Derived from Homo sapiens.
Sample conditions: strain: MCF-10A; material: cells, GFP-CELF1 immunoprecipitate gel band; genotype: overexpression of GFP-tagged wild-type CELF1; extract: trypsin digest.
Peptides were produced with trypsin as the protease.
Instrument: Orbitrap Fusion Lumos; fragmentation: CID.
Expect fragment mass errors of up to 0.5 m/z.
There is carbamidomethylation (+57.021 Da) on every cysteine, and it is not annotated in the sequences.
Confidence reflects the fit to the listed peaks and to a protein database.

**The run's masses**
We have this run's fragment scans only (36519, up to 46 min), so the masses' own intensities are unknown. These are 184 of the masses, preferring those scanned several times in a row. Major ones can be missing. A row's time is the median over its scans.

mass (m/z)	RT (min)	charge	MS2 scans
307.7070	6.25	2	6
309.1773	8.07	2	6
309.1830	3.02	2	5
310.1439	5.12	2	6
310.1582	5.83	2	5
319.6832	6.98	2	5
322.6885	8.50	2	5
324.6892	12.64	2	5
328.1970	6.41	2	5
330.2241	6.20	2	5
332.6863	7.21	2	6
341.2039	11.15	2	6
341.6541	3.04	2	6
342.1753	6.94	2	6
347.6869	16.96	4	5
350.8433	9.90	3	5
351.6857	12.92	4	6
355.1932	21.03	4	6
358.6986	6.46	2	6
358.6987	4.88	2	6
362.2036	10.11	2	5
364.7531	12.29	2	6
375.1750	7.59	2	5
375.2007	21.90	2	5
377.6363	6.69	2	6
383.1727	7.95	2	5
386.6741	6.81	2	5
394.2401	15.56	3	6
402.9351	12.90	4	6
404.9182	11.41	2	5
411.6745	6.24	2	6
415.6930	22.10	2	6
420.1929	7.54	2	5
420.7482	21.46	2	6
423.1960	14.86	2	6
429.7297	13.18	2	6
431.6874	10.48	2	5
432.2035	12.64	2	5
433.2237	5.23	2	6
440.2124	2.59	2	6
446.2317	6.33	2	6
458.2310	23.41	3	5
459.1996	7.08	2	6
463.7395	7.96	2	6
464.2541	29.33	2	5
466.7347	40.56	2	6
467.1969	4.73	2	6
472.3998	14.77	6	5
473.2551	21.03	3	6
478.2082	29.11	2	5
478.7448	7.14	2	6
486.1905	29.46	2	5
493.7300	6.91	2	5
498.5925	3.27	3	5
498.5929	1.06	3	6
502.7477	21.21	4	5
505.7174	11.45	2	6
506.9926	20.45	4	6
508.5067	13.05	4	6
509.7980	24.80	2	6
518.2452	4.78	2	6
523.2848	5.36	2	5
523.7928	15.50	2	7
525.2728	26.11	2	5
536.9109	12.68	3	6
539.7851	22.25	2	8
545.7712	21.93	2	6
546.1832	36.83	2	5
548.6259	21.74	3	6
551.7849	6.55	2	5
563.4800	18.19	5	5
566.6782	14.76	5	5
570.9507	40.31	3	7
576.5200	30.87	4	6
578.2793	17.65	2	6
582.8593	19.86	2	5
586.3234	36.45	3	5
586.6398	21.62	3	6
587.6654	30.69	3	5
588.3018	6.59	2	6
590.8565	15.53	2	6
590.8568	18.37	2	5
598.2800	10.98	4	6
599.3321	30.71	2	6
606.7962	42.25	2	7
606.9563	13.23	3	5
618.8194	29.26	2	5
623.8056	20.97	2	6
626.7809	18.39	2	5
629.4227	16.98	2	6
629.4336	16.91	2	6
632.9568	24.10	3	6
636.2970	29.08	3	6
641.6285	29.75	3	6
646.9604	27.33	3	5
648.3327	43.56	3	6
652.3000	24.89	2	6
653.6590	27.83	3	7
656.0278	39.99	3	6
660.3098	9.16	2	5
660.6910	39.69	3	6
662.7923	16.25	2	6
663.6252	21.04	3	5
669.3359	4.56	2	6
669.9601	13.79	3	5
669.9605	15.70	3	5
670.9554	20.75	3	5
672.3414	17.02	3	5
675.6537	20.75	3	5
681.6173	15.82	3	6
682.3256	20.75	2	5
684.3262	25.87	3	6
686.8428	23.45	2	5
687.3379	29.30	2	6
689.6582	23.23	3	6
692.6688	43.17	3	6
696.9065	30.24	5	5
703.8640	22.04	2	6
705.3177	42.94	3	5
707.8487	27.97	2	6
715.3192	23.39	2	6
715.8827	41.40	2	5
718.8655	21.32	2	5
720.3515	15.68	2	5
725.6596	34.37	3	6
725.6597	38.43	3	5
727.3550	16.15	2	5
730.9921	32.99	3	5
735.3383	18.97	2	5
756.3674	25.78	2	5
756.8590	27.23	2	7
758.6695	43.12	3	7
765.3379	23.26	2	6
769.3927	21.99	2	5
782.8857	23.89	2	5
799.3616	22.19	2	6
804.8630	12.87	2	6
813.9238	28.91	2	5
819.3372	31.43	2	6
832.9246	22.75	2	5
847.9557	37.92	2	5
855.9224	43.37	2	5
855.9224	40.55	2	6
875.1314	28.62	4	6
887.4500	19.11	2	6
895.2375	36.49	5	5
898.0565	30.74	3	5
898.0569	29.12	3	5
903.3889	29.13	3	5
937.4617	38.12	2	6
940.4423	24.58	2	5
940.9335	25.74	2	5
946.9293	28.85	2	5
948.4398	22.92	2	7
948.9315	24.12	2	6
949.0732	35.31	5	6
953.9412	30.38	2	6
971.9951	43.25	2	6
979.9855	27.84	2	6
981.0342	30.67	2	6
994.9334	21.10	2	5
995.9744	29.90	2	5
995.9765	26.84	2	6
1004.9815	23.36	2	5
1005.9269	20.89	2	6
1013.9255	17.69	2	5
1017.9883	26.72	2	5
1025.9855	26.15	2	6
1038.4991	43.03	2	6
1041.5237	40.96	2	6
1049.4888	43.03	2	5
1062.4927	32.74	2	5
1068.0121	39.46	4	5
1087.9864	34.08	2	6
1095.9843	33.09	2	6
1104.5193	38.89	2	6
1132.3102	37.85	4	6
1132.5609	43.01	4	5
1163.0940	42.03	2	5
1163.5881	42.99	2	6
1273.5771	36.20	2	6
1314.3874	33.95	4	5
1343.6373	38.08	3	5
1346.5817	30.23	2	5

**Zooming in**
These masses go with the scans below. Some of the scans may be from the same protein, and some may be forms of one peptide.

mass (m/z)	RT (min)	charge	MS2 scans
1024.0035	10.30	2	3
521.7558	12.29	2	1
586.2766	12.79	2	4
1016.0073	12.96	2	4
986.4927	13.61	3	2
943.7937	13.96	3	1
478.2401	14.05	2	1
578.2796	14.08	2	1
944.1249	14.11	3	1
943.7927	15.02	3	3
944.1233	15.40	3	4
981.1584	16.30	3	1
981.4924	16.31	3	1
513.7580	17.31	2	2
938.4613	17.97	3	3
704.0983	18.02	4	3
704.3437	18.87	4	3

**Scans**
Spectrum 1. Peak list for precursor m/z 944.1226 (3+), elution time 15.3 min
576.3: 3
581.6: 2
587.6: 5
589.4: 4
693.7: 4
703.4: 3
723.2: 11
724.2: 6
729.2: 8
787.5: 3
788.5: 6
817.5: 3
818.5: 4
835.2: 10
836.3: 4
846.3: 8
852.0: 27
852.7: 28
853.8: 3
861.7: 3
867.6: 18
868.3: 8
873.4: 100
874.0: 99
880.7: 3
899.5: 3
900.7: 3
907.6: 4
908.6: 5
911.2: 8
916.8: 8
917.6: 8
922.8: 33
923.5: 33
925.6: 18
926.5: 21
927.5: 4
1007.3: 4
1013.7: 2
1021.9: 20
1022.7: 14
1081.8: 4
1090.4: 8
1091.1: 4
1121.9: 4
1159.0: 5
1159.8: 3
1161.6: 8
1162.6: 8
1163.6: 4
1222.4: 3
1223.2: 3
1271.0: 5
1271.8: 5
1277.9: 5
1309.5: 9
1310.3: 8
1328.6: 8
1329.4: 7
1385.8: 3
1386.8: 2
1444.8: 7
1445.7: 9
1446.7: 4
Putative IDs:
#1 VLPGM(ox)HHPIQMKPADSEKN(deam)NAVEDR - toss-up
#2 VLPGM(ox)HHPIQMKPADSEKNN(deam)AVEDR - long shot
#3 VLPGM(ox)HHPIQ(deam)MKPADSEKNNAVEDR - long shot
The fragments leave the site open.
From: CUGBP Elav-like family member 1 (CELF1, Q92879), if the peptide is right
Assigned peaks (best match): 873.4 y23+++, 852.7 y15++, 1021.9 y18++, 867.6 b8-H2O+ or y23-H2O+++, 723.2 y13++, 835.2 b15++ or y22-H2O+++, 1309.5 y23++, 1445.7 y13+, 916.8 y16++, 1090.4 y19++, 1328.6 b24++, 788.5 b7+, 589.4 y5+, 1446.7 y13+ iso1, 818.5 y7+, 1385.8 b12+, 787.5 y14++, 703.4 y6+, 1386.8 b12+ iso1

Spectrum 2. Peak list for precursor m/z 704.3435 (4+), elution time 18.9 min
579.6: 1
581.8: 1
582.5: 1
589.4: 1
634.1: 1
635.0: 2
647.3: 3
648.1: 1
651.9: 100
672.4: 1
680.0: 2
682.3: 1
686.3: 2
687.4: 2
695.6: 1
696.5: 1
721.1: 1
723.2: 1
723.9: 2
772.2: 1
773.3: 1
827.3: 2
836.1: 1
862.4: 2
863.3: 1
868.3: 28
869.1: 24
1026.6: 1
Putative IDs:
#1 VLPGMHHPIQMKPADSEKNN(deam)AVEDR - long shot
#2 VLPGMHHPIQMKPADSEKN(deam)NAVEDR - long shot
The fragments leave the site open.
From: CUGBP Elav-like family member 1 (CELF1, Q92879), if the peptide is right
Assigned peaks (best match): 868.3 y23+++, 827.3 b15++

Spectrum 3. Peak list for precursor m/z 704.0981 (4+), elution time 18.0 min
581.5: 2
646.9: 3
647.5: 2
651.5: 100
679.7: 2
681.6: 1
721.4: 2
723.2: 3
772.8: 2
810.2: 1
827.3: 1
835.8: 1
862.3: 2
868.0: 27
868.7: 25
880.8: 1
Putative IDs:
#1 VLPGMHHPIQMKPADSEKNNAVEDR - very likely
From: CUGBP Elav-like family member 1 (CELF1, Q92879)
Assigned peaks: 868.0 y23+++, 723.2 y13++, 581.5 y10++

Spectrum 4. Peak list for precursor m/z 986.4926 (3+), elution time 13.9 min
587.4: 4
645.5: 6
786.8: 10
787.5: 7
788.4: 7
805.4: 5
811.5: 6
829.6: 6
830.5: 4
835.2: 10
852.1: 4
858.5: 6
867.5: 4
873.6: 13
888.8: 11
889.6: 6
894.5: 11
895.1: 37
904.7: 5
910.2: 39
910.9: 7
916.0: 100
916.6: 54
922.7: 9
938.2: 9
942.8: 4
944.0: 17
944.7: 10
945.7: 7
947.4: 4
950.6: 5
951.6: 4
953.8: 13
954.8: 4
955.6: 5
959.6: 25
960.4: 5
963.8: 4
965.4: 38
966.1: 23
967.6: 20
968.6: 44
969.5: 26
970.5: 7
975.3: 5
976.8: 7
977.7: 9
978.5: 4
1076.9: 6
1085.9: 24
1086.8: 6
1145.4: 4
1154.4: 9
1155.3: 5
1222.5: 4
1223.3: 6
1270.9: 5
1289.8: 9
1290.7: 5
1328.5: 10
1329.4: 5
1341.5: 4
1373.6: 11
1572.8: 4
Putative IDs:
#1 VLPGM(ox)HHPIQMKPADSEKNNAVEDRK - very likely
From: CUGBP Elav-like family member 1 (CELF1, Q92879)
Assigned peaks: 916.0 y24+++, 916.6 y16++, 1085.9 y19++, 953.8 y25+++, 1373.6 y24++, 786.8 y14++, 835.2 b15++, 1328.5 b24++, 1289.8 y11+, 938.2 b25+++, 1154.4 y20++, 645.5 y11++, 1270.9 b23++, 1290.7 y11+ iso1, 867.5 b8-H2O+, 1572.8 y14+

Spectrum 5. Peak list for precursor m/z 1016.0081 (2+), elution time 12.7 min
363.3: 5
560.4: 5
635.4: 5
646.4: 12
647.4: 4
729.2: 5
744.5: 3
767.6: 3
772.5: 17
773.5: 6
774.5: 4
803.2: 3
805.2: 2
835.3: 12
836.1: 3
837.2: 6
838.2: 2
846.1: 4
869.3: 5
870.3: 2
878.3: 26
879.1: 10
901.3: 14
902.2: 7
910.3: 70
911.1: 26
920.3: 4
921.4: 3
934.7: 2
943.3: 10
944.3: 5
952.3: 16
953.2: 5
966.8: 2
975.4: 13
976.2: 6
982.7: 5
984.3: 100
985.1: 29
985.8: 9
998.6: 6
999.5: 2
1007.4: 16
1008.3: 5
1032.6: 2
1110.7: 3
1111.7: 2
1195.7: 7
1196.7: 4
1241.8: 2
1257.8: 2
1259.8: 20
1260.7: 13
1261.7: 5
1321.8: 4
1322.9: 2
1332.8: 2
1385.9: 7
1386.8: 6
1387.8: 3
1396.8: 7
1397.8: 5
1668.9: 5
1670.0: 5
Compared with scan 4, the neutral mass is about 926.45 Da lighter. The peaks in common include that scan's b15++. Moved by the same mass, divided by the ion's charge: that scan's y11+ to 363.3 (y3+ here), y14+ to 646.4 (y6+ here), y24++ to 910.3 (y16++ here).
Putative IDs:
#1 VLPGMHHPIQM(ox)KPADSEK - near certain
From: CUGBP Elav-like family member 1 (CELF1, Q92879)
Assigned peaks: 910.3 y16++, 1259.8 y11+, 772.5 b7+, 1007.4 prec-H2O++, 901.3 y16-H2O++, 1260.7 y11+ iso1, 835.3 b15++, 646.4 y6+, 943.3 b17++, 1385.9 b12+, 1396.8 y12+, 773.5 b7+ iso1, 1386.8 b12+ iso1, 635.4 b6+, 982.7 b9+, 1397.8 y12+ iso1, 1668.9 b15+, 363.3 y3+, 1670.0 b15+ iso1, 774.5 y7+, 647.4 y6+ iso1, 744.5 a7+, 767.6 y13++, 1110.7 b10+, 966.8 y17++, 1241.8 y11-H2O+, 1111.7 b10+ iso1, 1257.8 b11+, 1032.6 y9-NH3+

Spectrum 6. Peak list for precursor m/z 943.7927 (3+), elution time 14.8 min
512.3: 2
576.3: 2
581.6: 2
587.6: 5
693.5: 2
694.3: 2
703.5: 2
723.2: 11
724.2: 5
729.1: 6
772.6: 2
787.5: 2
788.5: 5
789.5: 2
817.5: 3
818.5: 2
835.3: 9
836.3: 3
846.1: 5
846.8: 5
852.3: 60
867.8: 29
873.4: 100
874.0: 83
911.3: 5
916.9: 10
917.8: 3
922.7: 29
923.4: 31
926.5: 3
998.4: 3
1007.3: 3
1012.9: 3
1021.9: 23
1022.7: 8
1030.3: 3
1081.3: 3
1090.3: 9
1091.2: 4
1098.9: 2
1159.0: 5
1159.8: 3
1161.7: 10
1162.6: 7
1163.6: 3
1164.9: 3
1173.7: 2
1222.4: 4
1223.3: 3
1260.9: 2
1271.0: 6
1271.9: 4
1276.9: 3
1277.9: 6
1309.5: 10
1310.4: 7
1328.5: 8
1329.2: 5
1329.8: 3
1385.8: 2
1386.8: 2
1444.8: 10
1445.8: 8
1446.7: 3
Against scan 4, the neutral mass is about 128.10 Da lighter. Recurring here: that scan's b24++. Shifted by that mass, divided by the ion's charge: scan 4's y11+ to 1161.7 (y10+ here), y14+ to 1444.8 (y13+ here), y14++ to 723.2 (y13++ here), y16++ to 852.3 (y15++ here), y19++ to 1021.9 (y18++ here).
Putative IDs:
#1 VLPGM(ox)HHPIQMKPADSEKNNAVEDR - near certain
From: CUGBP Elav-like family member 1 (CELF1, Q92879)
Assigned peaks: 873.4 y23+++, 852.3 y15++, 1021.9 y18++, 723.2 y13++, 1161.7 y10+, 916.9 y16++, 1309.5 y23++, 1444.8 y13+, 1090.3 y19++, 835.3 b15++ or y22-NH3+++, 1328.5 b24++, 1445.8 y13+ iso1, 1162.6 y10+ iso1, 788.5 b7+, 817.5 y7+, 998.4 b9+, 703.5 y6+, 1385.8 b12+, 693.5 b12++, 1386.8 b12+ iso1, 789.5 b7+ iso1

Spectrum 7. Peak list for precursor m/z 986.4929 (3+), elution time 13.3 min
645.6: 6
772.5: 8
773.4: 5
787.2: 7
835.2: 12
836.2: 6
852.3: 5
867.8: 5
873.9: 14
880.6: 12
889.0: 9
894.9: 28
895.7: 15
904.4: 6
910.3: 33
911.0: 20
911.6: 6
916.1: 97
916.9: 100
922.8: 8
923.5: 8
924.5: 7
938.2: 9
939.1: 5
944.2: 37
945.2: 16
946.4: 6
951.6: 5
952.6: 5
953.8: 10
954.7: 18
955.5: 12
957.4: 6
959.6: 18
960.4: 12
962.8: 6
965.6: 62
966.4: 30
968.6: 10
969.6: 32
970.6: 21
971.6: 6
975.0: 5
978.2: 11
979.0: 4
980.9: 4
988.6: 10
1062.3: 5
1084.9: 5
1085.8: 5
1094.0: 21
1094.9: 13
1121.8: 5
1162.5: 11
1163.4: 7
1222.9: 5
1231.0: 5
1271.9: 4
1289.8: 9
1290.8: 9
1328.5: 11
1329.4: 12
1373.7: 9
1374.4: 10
Same precursor as scan 4. A modification may sit on another residue here, which would move the fragments between the two sites. Shared peaks include that scan's b15++, b24++, y11+, y24++, y24+++ and y25+++.
Putative IDs:
#1 VLPGMHHPIQM(ox)KPADSEKNNAVEDRK - very likely
From: CUGBP Elav-like family member 1 (CELF1, Q92879)
Assigned peaks: 916.1 y24+++, 1094.0 y19++, 835.2 b15++, 1162.5 y20++, 1328.5 b24++, 988.6 y17++, 953.8 y25+++, 1373.7 y24++, 1290.8 y11+ iso1, 1289.8 y11+, 772.5 b7+

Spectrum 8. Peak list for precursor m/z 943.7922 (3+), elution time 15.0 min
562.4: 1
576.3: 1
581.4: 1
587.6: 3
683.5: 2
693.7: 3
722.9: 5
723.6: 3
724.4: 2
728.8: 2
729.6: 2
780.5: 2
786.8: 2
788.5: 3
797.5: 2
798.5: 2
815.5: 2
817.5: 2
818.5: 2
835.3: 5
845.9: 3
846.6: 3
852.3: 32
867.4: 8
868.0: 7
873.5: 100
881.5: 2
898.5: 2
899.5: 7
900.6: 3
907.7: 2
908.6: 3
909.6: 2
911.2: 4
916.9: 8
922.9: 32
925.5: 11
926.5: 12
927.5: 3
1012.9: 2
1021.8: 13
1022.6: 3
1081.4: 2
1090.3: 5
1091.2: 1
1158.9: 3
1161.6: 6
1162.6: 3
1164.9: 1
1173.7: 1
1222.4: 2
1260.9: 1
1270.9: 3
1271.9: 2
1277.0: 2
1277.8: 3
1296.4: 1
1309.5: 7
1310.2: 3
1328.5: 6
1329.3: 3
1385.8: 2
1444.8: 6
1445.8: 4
The same precursor as scan 6 and at about the same time. The peaks in common include that scan's b7+, y10+, y13+, y13++, y15++, y18++, y19++ and y23+++.
Putative IDs:
#1 VLPGM(ox)HHPIQMKPADSEKNNAVEDR - near certain
From: CUGBP Elav-like family member 1 (CELF1, Q92879)
Assigned peaks: 873.5 y23+++, 852.3 y15++, 1021.8 y18++, 867.4 b8-H2O+ or y23-H2O+++, 1161.6 y10+, 1444.8 y13+, 1090.3 y19++, 722.9 y13++, 1445.8 y13+ iso1, 1162.6 y10+ iso1, 1270.9 b23++, 788.5 b7+

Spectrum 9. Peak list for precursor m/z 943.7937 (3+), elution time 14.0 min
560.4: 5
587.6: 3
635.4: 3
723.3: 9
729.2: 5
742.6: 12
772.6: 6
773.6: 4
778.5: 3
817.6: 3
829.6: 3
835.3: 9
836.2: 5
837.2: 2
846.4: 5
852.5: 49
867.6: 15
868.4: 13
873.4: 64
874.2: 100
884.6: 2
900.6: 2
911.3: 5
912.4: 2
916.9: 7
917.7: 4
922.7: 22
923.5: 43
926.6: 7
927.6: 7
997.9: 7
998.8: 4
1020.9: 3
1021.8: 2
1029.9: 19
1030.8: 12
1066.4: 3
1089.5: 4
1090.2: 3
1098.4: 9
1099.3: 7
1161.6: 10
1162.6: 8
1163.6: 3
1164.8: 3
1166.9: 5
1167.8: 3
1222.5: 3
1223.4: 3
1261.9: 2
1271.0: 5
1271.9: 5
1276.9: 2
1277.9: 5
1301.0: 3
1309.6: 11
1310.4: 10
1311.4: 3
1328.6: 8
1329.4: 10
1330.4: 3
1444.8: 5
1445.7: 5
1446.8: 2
The same precursor as scan 6. A modification may sit on another residue here, which would move the fragments between the two sites. Recurring here: scan 6's b24++, y7+, y10+, y13+, y13++, y23++ and y23+++.
Putative IDs:
#1 VLPGMHHPIQM(ox)KPADSEKNNAVEDR - likely
#2 VLPGM(ox)HHPIQMKPADSEKNNAVEDR - long shot
The fragments leave the site open.
From: CUGBP Elav-like family member 1 (CELF1, Q92879)
Assigned peaks (best match): 873.4 y23+++, 1029.9 y18++, 1309.6 y23++, 1161.6 y10+, 723.3 y13++, 1098.4 y19++, 1328.6 b24++, 1162.6 y10+ iso1, 1445.7 y13+ iso1, 1444.8 y13+, 817.6 y7+, 635.4 b6+

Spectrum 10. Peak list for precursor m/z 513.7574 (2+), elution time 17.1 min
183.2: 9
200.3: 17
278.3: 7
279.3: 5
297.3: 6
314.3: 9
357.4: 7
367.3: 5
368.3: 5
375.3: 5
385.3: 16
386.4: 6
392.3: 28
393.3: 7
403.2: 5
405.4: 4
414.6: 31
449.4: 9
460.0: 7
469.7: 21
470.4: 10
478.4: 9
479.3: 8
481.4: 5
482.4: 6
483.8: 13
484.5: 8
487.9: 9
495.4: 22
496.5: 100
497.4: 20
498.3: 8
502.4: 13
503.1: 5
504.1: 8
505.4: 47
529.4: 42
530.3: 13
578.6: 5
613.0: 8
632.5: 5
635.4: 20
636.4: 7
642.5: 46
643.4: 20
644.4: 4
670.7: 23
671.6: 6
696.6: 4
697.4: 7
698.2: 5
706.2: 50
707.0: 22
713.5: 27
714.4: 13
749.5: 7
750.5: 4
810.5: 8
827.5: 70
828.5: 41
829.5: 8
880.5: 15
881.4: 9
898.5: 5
Putative IDs:
#1 AQNALHNMK - near certain
From: CUGBP Elav-like family member 1 (CELF1, Q92879)
Assigned peaks: 827.5 y7+, 642.5 y5+, 529.4 y4+, 828.5 y7+ iso1, 414.6 y7++, 392.3 y3+, 713.5 y6+, 635.4 b6+, 643.4 y5+ iso1, 200.3 b2+, 385.3 b4+, 880.5 b8+, 530.3 y4+ iso1, 714.4 y6+ iso1, 314.3 b3+, 881.4 b8+ iso1, 183.2 b2-NH3+, 478.4 y8++, 810.5 y7-NH3+, 498.3 b5+, 749.5 b7+, 636.4 b6+ iso1, 278.3 y2+, 393.3 y3+ iso1, 297.3 b3-NH3+, 368.3 b4-NH3+, 481.4 b5-NH3+, 367.3 b4-H2O+, 750.5 b7+ iso1

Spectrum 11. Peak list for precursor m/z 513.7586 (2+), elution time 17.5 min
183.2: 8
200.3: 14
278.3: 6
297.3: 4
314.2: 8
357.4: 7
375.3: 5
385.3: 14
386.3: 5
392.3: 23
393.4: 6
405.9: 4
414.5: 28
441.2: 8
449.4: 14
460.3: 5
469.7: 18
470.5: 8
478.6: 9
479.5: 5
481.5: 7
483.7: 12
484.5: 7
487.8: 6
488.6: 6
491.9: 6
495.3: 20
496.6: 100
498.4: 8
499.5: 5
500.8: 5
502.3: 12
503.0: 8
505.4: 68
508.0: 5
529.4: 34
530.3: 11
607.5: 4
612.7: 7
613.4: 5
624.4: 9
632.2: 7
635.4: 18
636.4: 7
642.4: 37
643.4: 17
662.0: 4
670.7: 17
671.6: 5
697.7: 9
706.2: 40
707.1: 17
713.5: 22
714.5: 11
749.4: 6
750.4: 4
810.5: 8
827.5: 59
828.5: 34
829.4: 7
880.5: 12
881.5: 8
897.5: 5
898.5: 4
The same precursor as scan 10 and at about the same time. Recurring here: scan 10's y2+, y3+, y4+, y5+, y6+, y7+, y7++ and y8++.
Putative IDs:
#1 AQNALHNMK - near certain
From: CUGBP Elav-like family member 1 (CELF1, Q92879)
Assigned peaks: 827.5 y7+, 642.4 y5+, 529.4 y4+, 828.5 y7+ iso1, 414.5 y7++, 392.3 y3+, 713.5 y6+, 635.4 b6+, 643.4 y5+ iso1, 385.3 b4+, 200.3 b2+, 880.5 b8+, 530.3 y4+ iso1, 714.5 y6+ iso1, 624.4 y5-H2O+, 478.6 y8++, 183.2 b2-NH3+, 498.4 b5+, 810.5 y7-NH3+, 314.2 b3+, 881.5 b8+ iso1, 636.4 b6+ iso1, 749.4 b7+, 393.4 y3+ iso1, 278.3 y2+, 386.3 b4+ iso1, 297.3 b3-NH3+, 607.5 a6+

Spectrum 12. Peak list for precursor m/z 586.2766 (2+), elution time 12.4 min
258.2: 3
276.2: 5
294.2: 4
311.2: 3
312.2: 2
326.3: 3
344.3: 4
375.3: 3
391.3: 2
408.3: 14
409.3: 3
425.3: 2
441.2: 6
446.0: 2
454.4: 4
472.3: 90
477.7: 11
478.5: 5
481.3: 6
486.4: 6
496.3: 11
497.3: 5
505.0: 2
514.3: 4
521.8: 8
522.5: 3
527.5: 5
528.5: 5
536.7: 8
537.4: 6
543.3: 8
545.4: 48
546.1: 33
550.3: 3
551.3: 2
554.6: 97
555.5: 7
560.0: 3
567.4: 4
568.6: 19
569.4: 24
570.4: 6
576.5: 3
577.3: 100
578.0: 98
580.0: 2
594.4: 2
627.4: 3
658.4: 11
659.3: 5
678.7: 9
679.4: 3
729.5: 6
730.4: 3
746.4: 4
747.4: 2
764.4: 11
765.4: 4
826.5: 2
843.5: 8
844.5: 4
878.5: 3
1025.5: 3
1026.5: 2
Putative IDs:
#1 EAQNALHNM(ox)K - near certain
From: CUGBP Elav-like family member 1 (CELF1, Q92879)
Assigned peaks: 577.3 prec-H2O++, 545.4 y4+, 408.3 y3+, 658.4 y5+, 764.4 b7+, 496.3 b5-H2O+, 843.5 y7+, 521.8 y9++, 729.5 y6+, 276.2 y2-H2O+, 659.3 y5+ iso1, 514.3 b5+, 844.5 y7+ iso1, 746.4 b7-H2O+, 765.4 b7+ iso1, 294.2 y2+, 311.2 b3-H2O+, 1025.5 b9+, 878.5 b8+, 730.4 y6+ iso1, 409.3 y3+ iso1, 627.4 b6+, 425.3 b4-H2O+, 1026.5 b9+ iso1, 826.5 y7-NH3+, 391.3 y3-NH3+

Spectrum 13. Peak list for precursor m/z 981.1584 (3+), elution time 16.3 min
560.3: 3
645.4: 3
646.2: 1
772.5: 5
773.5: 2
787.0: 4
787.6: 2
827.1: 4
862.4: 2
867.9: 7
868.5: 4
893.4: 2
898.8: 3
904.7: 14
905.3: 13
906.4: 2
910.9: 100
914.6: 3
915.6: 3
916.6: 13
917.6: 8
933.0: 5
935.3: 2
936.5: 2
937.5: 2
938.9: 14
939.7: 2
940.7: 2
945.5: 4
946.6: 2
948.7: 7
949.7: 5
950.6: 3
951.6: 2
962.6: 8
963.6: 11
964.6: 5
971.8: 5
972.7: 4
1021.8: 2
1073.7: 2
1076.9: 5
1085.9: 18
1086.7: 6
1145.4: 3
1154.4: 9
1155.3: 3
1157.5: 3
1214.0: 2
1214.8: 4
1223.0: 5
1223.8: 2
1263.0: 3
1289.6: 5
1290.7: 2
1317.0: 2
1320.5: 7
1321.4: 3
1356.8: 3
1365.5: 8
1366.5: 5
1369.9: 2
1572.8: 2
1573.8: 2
Against scan 4, this peptide measures about 16.00 Da lighter. Shared peaks include scan 4's y11+, y11++, y14+, y14++, y16++, y19++ and y20++. Shifted by that mass, divided by the ion's charge: that scan's b15++ to 827.1, y24+++ to 910.9.
Putative IDs:
#1 VLPGMHHPIQMKPADSEKNNAVEDRK - near certain
From: CUGBP Elav-like family member 1 (CELF1, Q92879)
Assigned peaks: 910.9 y24+++, 1085.9 y19++, 904.7 y24-H2O+++, 916.6 y16++, 1154.4 y20++, 1289.6 y11+, 772.5 b7+, 787.0 y14++, 945.5 y8+, 827.1 b15++, 645.4 y11++, 1290.7 y11+ iso1, 1369.9 b12+, 1572.8 y14+, 946.6 y8+ iso1, 773.5 b7+ iso1, 1573.8 y14+ iso1

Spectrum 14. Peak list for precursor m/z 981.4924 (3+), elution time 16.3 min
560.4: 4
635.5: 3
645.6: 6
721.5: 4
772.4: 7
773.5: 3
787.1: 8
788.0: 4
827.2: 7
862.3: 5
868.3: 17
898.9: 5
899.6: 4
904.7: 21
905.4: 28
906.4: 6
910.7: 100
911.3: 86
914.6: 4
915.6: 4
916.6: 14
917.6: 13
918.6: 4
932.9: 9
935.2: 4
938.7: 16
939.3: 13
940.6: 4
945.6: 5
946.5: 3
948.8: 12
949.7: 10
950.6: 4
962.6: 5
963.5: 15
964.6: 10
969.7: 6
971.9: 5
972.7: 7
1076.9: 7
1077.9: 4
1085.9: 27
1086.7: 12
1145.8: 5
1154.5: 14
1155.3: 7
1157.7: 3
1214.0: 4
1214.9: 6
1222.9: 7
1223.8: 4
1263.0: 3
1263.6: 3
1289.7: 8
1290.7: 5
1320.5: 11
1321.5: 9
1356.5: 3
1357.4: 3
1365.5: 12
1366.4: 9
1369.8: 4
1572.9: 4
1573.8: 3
Putative IDs:
#1 VLPGMHHPIQMKPADSEKNNAVEDRK via the M+1 peak - toss-up
#2 VLPGMHHPIQMKPADSEKN(deam)NAVEDRK - long shot
#3 VLPGMHHPIQMKPADSEKNN(deam)AVEDRK - long shot
The 1 Da shift has two readings: isotope or deamidation.
From: CUGBP Elav-like family member 1 (CELF1, Q92879)
Assigned peaks (best match): 910.7 y24+++, 1085.9 y19++, 1154.5 y20++, 916.6 y16++, 1365.5 y24++, 1320.5 b24++, 932.9 b25+++, 787.1 y14++, 1289.7 y11+, 772.4 b7+, 945.6 y8+, 1290.7 y11+ iso1, 1369.8 b12+, 1572.9 y14+, 935.2 b17++, 635.5 b6+, 773.5 b7+ iso1, 1573.8 y14+ iso1, 946.5 y8+ iso1

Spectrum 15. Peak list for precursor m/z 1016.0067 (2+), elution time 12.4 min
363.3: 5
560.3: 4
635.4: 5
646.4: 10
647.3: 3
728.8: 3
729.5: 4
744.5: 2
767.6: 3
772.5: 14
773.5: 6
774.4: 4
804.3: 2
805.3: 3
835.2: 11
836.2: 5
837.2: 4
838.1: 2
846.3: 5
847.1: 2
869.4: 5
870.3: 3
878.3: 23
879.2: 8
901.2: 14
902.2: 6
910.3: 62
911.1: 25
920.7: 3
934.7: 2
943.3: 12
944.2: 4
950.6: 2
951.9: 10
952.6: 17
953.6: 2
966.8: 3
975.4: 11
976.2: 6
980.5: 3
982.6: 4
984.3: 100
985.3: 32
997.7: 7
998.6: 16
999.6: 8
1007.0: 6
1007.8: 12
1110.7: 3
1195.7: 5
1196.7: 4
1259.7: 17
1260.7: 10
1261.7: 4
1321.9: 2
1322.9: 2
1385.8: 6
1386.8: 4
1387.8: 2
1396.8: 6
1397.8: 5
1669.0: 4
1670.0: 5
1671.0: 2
Same precursor as scan 5 and at about the same time. Recurring here: that scan's b15++, b17++, y3+, y6+, y11+, y12+, y13++ and y16++.
Putative IDs:
#1 VLPGMHHPIQM(ox)KPADSEK - near certain
From: CUGBP Elav-like family member 1 (CELF1, Q92879)
Assigned peaks: 910.3 y16++, 1259.7 y11+, 772.5 b7+, 901.2 y16-H2O++, 943.3 b17++, 835.2 b15++, 1260.7 y11+ iso1, 646.4 y6+, 1396.8 y12+, 773.5 b7+ iso1, 1385.8 b12+, 363.3 y3+, 1397.8 y12+ iso1, 635.4 b6+, 1386.8 b12+ iso1, 982.6 b9+, 1669.0 b15+, 647.3 y6+ iso1, 767.6 y13++, 1110.7 b10+, 744.5 a7+

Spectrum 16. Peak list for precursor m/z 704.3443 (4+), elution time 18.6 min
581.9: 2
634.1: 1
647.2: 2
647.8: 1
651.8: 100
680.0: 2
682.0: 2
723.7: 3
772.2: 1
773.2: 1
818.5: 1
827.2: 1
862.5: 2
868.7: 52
Putative IDs:
#1 VLPGMHHPIQMKPADSEKN(deam)NAVEDR - long shot
#2 VLPGMHHPIQMKPADSEKNN(deam)AVEDR - long shot
The fragments leave the site open.
From: CUGBP Elav-like family member 1 (CELF1, Q92879), if the peptide is right
Assigned peaks (best match): 723.7 y13++, 581.9 y10++

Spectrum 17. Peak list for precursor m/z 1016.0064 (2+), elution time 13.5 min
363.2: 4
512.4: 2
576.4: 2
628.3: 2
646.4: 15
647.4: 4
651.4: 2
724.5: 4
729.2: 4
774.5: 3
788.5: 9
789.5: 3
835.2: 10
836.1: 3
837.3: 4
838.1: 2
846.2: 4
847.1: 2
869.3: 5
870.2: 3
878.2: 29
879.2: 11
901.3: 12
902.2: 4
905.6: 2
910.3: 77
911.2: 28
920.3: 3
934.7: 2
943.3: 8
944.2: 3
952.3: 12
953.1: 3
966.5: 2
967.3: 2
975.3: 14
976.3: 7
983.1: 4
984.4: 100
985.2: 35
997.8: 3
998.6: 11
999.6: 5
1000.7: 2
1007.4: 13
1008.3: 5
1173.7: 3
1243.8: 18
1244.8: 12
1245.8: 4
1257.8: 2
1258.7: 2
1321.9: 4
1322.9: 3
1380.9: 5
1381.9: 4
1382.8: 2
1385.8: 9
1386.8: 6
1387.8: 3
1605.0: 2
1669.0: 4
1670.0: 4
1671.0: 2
Same precursor as scan 15. A modification may sit on another residue here, which would move the fragments between the two sites. The peaks in common include that scan's b12+, b15+, b15++, b17++, y3+, y6+ and y16++.
Putative IDs:
#1 VLPGM(ox)HHPIQMKPADSEK - near certain
From: CUGBP Elav-like family member 1 (CELF1, Q92879)
Assigned peaks: 910.3 y16++, 1243.8 y11+, 646.4 y6+, 1007.4 prec-H2O++, 901.3 y16-H2O++, 1244.8 y11+ iso1, 998.6 b9+, 835.2 b15++, 1385.8 b12+, 788.5 b7+, 943.3 b17++, 1386.8 b12+ iso1, 999.6 b9+ iso1, 1380.9 y12+, 647.4 y6+ iso1, 363.2 y3+, 1669.0 b15+, 1670.0 b15+ iso1, 1381.9 y12+ iso1, 789.5 b7+ iso1, 774.5 y7+, 1257.8 b11+, 966.5 y17++, 905.6 y8+, 628.3 y6-H2O+, 1258.7 b11+ iso1, 651.4 b6+

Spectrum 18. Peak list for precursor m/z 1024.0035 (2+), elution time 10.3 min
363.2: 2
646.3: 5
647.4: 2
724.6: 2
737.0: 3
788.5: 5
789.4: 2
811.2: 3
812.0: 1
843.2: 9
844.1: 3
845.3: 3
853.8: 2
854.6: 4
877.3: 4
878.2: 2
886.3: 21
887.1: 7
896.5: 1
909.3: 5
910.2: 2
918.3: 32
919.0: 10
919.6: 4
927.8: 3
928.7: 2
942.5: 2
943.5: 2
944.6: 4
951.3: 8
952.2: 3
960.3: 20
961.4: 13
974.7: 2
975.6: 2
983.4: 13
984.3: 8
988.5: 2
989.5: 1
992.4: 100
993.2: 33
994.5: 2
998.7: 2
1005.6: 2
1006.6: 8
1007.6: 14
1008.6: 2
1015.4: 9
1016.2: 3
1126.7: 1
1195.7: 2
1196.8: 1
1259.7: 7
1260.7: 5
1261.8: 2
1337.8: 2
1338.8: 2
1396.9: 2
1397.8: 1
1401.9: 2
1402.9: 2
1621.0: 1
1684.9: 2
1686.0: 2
Compared with scan 5, the neutral mass is about 15.99 Da heavier. Shared peaks include scan 5's y3+, y6+, y11+ and y12+. Moved by the same mass, divided by the ion's charge: scan 5's b7+ to 788.5, b12+ to 1401.9, b15+ to 1684.9, b15++ to 843.2, b17++ to 951.3.
Putative IDs:
#1 VLPGM(ox)HHPIQM(ox)KPADSEK - near certain
From: CUGBP Elav-like family member 1 (CELF1, Q92879)
Assigned peaks: 918.3 y16++, 1015.4 prec-H2O++, 843.2 b15++, 951.3 b17++, 1259.7 y11+, 1260.7 y11+ iso1, 646.3 y6+, 788.5 b7+, 363.2 y3+, 974.7 y17++, 1396.9 y12+, 1401.9 b12+, 1684.9 b15+, 789.4 b7+ iso1, 1686.0 b15+ iso1, 647.4 y6+ iso1, 1402.9 b12+ iso1, 1397.8 y12+ iso1

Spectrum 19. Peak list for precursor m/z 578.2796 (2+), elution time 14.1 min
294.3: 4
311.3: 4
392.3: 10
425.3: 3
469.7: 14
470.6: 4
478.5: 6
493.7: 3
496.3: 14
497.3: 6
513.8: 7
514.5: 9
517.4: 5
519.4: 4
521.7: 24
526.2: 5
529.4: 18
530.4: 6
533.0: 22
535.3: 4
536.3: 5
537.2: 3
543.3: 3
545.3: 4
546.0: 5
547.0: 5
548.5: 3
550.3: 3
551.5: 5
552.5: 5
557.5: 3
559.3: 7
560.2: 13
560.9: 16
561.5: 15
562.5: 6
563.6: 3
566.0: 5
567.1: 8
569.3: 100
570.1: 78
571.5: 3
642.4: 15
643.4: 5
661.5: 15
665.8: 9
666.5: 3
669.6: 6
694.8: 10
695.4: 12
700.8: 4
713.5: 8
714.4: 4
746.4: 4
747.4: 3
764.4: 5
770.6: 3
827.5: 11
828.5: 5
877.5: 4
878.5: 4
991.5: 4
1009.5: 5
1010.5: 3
Against scan 12, this peptide measures about 15.99 Da lighter. Shared peaks include scan 12's b7+. Moved by the same mass: that scan's y3+ to 392.3, y4+ to 529.4, y5+ to 642.4, y6+ to 713.5, y7+ to 827.5.
Putative IDs:
#1 EAQNALHNMK - near certain
From: CUGBP Elav-like family member 1 (CELF1, Q92879)
Assigned peaks: 569.3 prec-H2O++, 529.4 y4+, 642.4 y5+, 496.3 b5-H2O+, 695.4 y6-H2O+, 827.5 y7+, 392.3 y3+, 713.5 y6+, 530.4 y4+ iso1, 764.4 b7+, 828.5 y7+ iso1, 643.4 y5+ iso1, 991.5 b9-H2O+, 714.4 y6+ iso1, 311.3 b3-H2O+, 746.4 b7-H2O+, 425.3 b4-H2O+

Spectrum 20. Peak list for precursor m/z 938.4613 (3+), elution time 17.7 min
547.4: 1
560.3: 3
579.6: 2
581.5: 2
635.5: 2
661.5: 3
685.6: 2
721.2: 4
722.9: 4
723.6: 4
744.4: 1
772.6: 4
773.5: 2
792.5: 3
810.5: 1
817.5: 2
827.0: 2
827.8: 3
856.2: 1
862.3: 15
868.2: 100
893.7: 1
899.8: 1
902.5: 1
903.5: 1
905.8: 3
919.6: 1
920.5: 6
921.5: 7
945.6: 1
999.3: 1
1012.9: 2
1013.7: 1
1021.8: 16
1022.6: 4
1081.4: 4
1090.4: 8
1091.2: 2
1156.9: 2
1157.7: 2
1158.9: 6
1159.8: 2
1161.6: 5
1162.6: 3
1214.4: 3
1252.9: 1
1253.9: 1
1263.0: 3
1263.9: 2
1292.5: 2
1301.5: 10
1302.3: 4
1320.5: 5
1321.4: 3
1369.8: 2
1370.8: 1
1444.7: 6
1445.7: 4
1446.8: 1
Against scan 8, the neutral mass is about 15.99 Da lighter. The peaks in common include that scan's y10+, y13+, y13++, y18++ and y19++. Shifted by that mass, divided by the ion's charge: scan 8's b7+ to 772.6, y23+++ to 868.2.
Putative IDs:
#1 VLPGMHHPIQMKPADSEKNNAVEDR - very likely
From: CUGBP Elav-like family member 1 (CELF1, Q92879)
Assigned peaks: 868.2 y23+++, 1021.8 y18++, 1301.5 y23++, 1090.4 y19++, 1444.7 y13+, 1158.9 y20++, 1161.6 y10+, 1320.5 b24++, 722.9 y13++, 772.6 b7+, 1445.7 y13+ iso1, 1162.6 y10+ iso1, 817.5 y7+, 773.5 b7+ iso1, 827.0 b15++

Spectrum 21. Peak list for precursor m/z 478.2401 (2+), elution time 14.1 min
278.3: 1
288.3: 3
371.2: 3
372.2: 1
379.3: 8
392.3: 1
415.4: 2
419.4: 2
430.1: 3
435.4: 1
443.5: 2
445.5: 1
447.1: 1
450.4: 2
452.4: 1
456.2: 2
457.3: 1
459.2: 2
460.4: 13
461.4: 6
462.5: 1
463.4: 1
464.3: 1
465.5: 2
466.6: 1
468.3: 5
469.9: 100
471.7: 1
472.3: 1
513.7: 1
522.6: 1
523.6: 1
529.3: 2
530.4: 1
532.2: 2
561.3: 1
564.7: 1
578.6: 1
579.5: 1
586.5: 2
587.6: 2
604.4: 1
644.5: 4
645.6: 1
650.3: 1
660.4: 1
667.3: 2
Putative IDs: unknown

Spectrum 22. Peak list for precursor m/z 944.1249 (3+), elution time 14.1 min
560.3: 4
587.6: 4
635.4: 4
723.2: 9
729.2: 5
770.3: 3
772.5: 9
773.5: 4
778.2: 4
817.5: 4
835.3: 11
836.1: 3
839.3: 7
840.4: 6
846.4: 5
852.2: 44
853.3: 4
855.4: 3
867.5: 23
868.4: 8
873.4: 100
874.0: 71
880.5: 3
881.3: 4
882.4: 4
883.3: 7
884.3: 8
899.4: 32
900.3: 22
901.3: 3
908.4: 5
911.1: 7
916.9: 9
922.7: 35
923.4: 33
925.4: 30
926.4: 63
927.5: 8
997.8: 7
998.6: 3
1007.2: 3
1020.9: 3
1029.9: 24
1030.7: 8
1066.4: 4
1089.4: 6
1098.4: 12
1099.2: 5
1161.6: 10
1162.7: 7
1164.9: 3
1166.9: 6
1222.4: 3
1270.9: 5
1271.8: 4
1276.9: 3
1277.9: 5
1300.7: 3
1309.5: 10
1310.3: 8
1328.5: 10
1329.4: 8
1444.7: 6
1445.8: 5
Putative IDs:
#1 VLPGMHHPIQ(deam)M(ox)KPADSEKNNAVEDR - toss-up
#2 VLPGMHHPIQM(ox)KPADSEKNNAVEDR via the M+1 peak - long shot
#3 VLPGMHHPIQM(ox)KPADSEKN(deam)NAVEDR - long shot
#4 VLPGMHHPIQM(ox)KPADSEKNN(deam)AVEDR - long shot
From: CUGBP Elav-like family member 1 (CELF1, Q92879), if the peptide is right
Assigned peaks (best match): 873.4 y23+++, 925.4 y16++, 1029.9 y18++, 867.5 y23-H2O+++, 1098.4 y19++, 835.3 b15++ or y22-H2O+++, 1161.6 y10+, 1309.5 y23++, 1328.5 b24++, 723.2 y13++, 772.5 b7+, 1162.7 y10+ iso1, 1444.7 y13+, 1445.8 y13+ iso1, 635.4 b6+, 773.5 b7+ iso1, 817.5 y7+

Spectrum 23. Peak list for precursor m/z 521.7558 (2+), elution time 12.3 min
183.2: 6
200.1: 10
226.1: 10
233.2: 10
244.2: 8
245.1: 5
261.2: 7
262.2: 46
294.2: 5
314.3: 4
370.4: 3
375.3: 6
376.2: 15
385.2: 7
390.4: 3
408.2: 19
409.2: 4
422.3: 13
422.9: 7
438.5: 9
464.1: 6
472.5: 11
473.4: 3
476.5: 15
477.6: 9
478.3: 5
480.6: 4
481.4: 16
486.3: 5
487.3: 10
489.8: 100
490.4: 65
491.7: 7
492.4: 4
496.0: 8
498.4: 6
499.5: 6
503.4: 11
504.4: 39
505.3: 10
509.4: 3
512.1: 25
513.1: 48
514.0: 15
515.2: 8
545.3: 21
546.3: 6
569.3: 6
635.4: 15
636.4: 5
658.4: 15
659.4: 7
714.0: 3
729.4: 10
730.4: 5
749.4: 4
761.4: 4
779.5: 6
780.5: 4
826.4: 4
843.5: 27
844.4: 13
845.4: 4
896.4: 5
Compared with scan 11, the neutral mass is about 15.99 Da heavier. Recurring here: that scan's b2+, b3+, b4+, b5+, b6+ and b7+. Moved by the same mass: scan 11's b8+ to 896.4, y2+ to 294.2, y3+ to 408.2, y4+ to 545.3, y5+ to 658.4.
Putative IDs:
#1 AQNALHNM(ox)K - near certain
From: CUGBP Elav-like family member 1 (CELF1, Q92879)
Assigned peaks: 513.1 prec-H2O++, 843.5 y7+, 545.3 y4+, 408.2 y3+, 635.4 b6+, 658.4 y5+, 844.4 y7+ iso1, 422.3 y7++, 729.4 y6+, 200.1 b2+, 385.2 b4+, 659.4 y5+ iso1, 546.3 y4+ iso1, 498.4 b5+, 183.2 b2-NH3+, 636.4 b6+ iso1, 896.4 b8+, 730.4 y6+ iso1, 294.2 y2+, 486.3 y8++, 749.4 b7+, 314.3 b3+, 826.4 y7-NH3+, 409.2 y3+ iso1

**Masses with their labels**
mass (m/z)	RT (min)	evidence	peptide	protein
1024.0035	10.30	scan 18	VLPGM(ox)HHPIQM(ox)KPADSEK	CELF1
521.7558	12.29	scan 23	AQNALHNM(ox)K	CELF1
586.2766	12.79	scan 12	EAQNALHNM(ox)K	CELF1
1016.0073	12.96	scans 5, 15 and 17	VLPGMHHPIQM(ox)KPADSEK	CELF1
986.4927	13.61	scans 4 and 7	VLPGM(ox)HHPIQMKPADSEKNNAVEDRK	CELF1
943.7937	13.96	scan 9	VLPGMHHPIQM(ox)KPADSEKNNAVEDR (site uncertain)	CELF1
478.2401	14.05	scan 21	unknown	-
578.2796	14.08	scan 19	EAQNALHNMK	CELF1
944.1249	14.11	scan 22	VLPGMHHPIQ(deam)M(ox)KPADSEKNNAVEDR (only a guess)	CELF1, if the peptide is right
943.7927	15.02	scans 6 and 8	VLPGM(ox)HHPIQMKPADSEKNNAVEDR	CELF1
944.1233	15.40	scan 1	VLPGM(ox)HHPIQMKPADSEKN(deam)NAVEDR (uncertain)	CELF1, if the peptide is right
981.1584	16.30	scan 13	VLPGMHHPIQMKPADSEKNNAVEDRK	CELF1
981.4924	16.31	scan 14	VLPGMHHPIQMKPADSEKNNAVEDRK via the M+1 peak (uncertain)	CELF1
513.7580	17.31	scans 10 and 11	AQNALHNMK	CELF1
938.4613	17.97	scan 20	VLPGMHHPIQMKPADSEKNNAVEDR	CELF1
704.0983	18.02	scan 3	VLPGMHHPIQMKPADSEKNNAVEDR	CELF1
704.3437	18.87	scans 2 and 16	VLPGMHHPIQMKPADSEKNN(deam)AVEDR (only a guess)	CELF1, if the peptide is right

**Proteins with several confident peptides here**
- Scans 3, 4, 5, 6, 7, 8, 9, 10, 11, 12, 13, 14, 15, 17, 18, 19, 20 and 23: 5 peptides of CUGBP Elav-like family member 1 (CELF1, Q92879). These scans cover residues 74-109 of its 486 residues. Scans 1, 2, 16 and 22 may belong here too.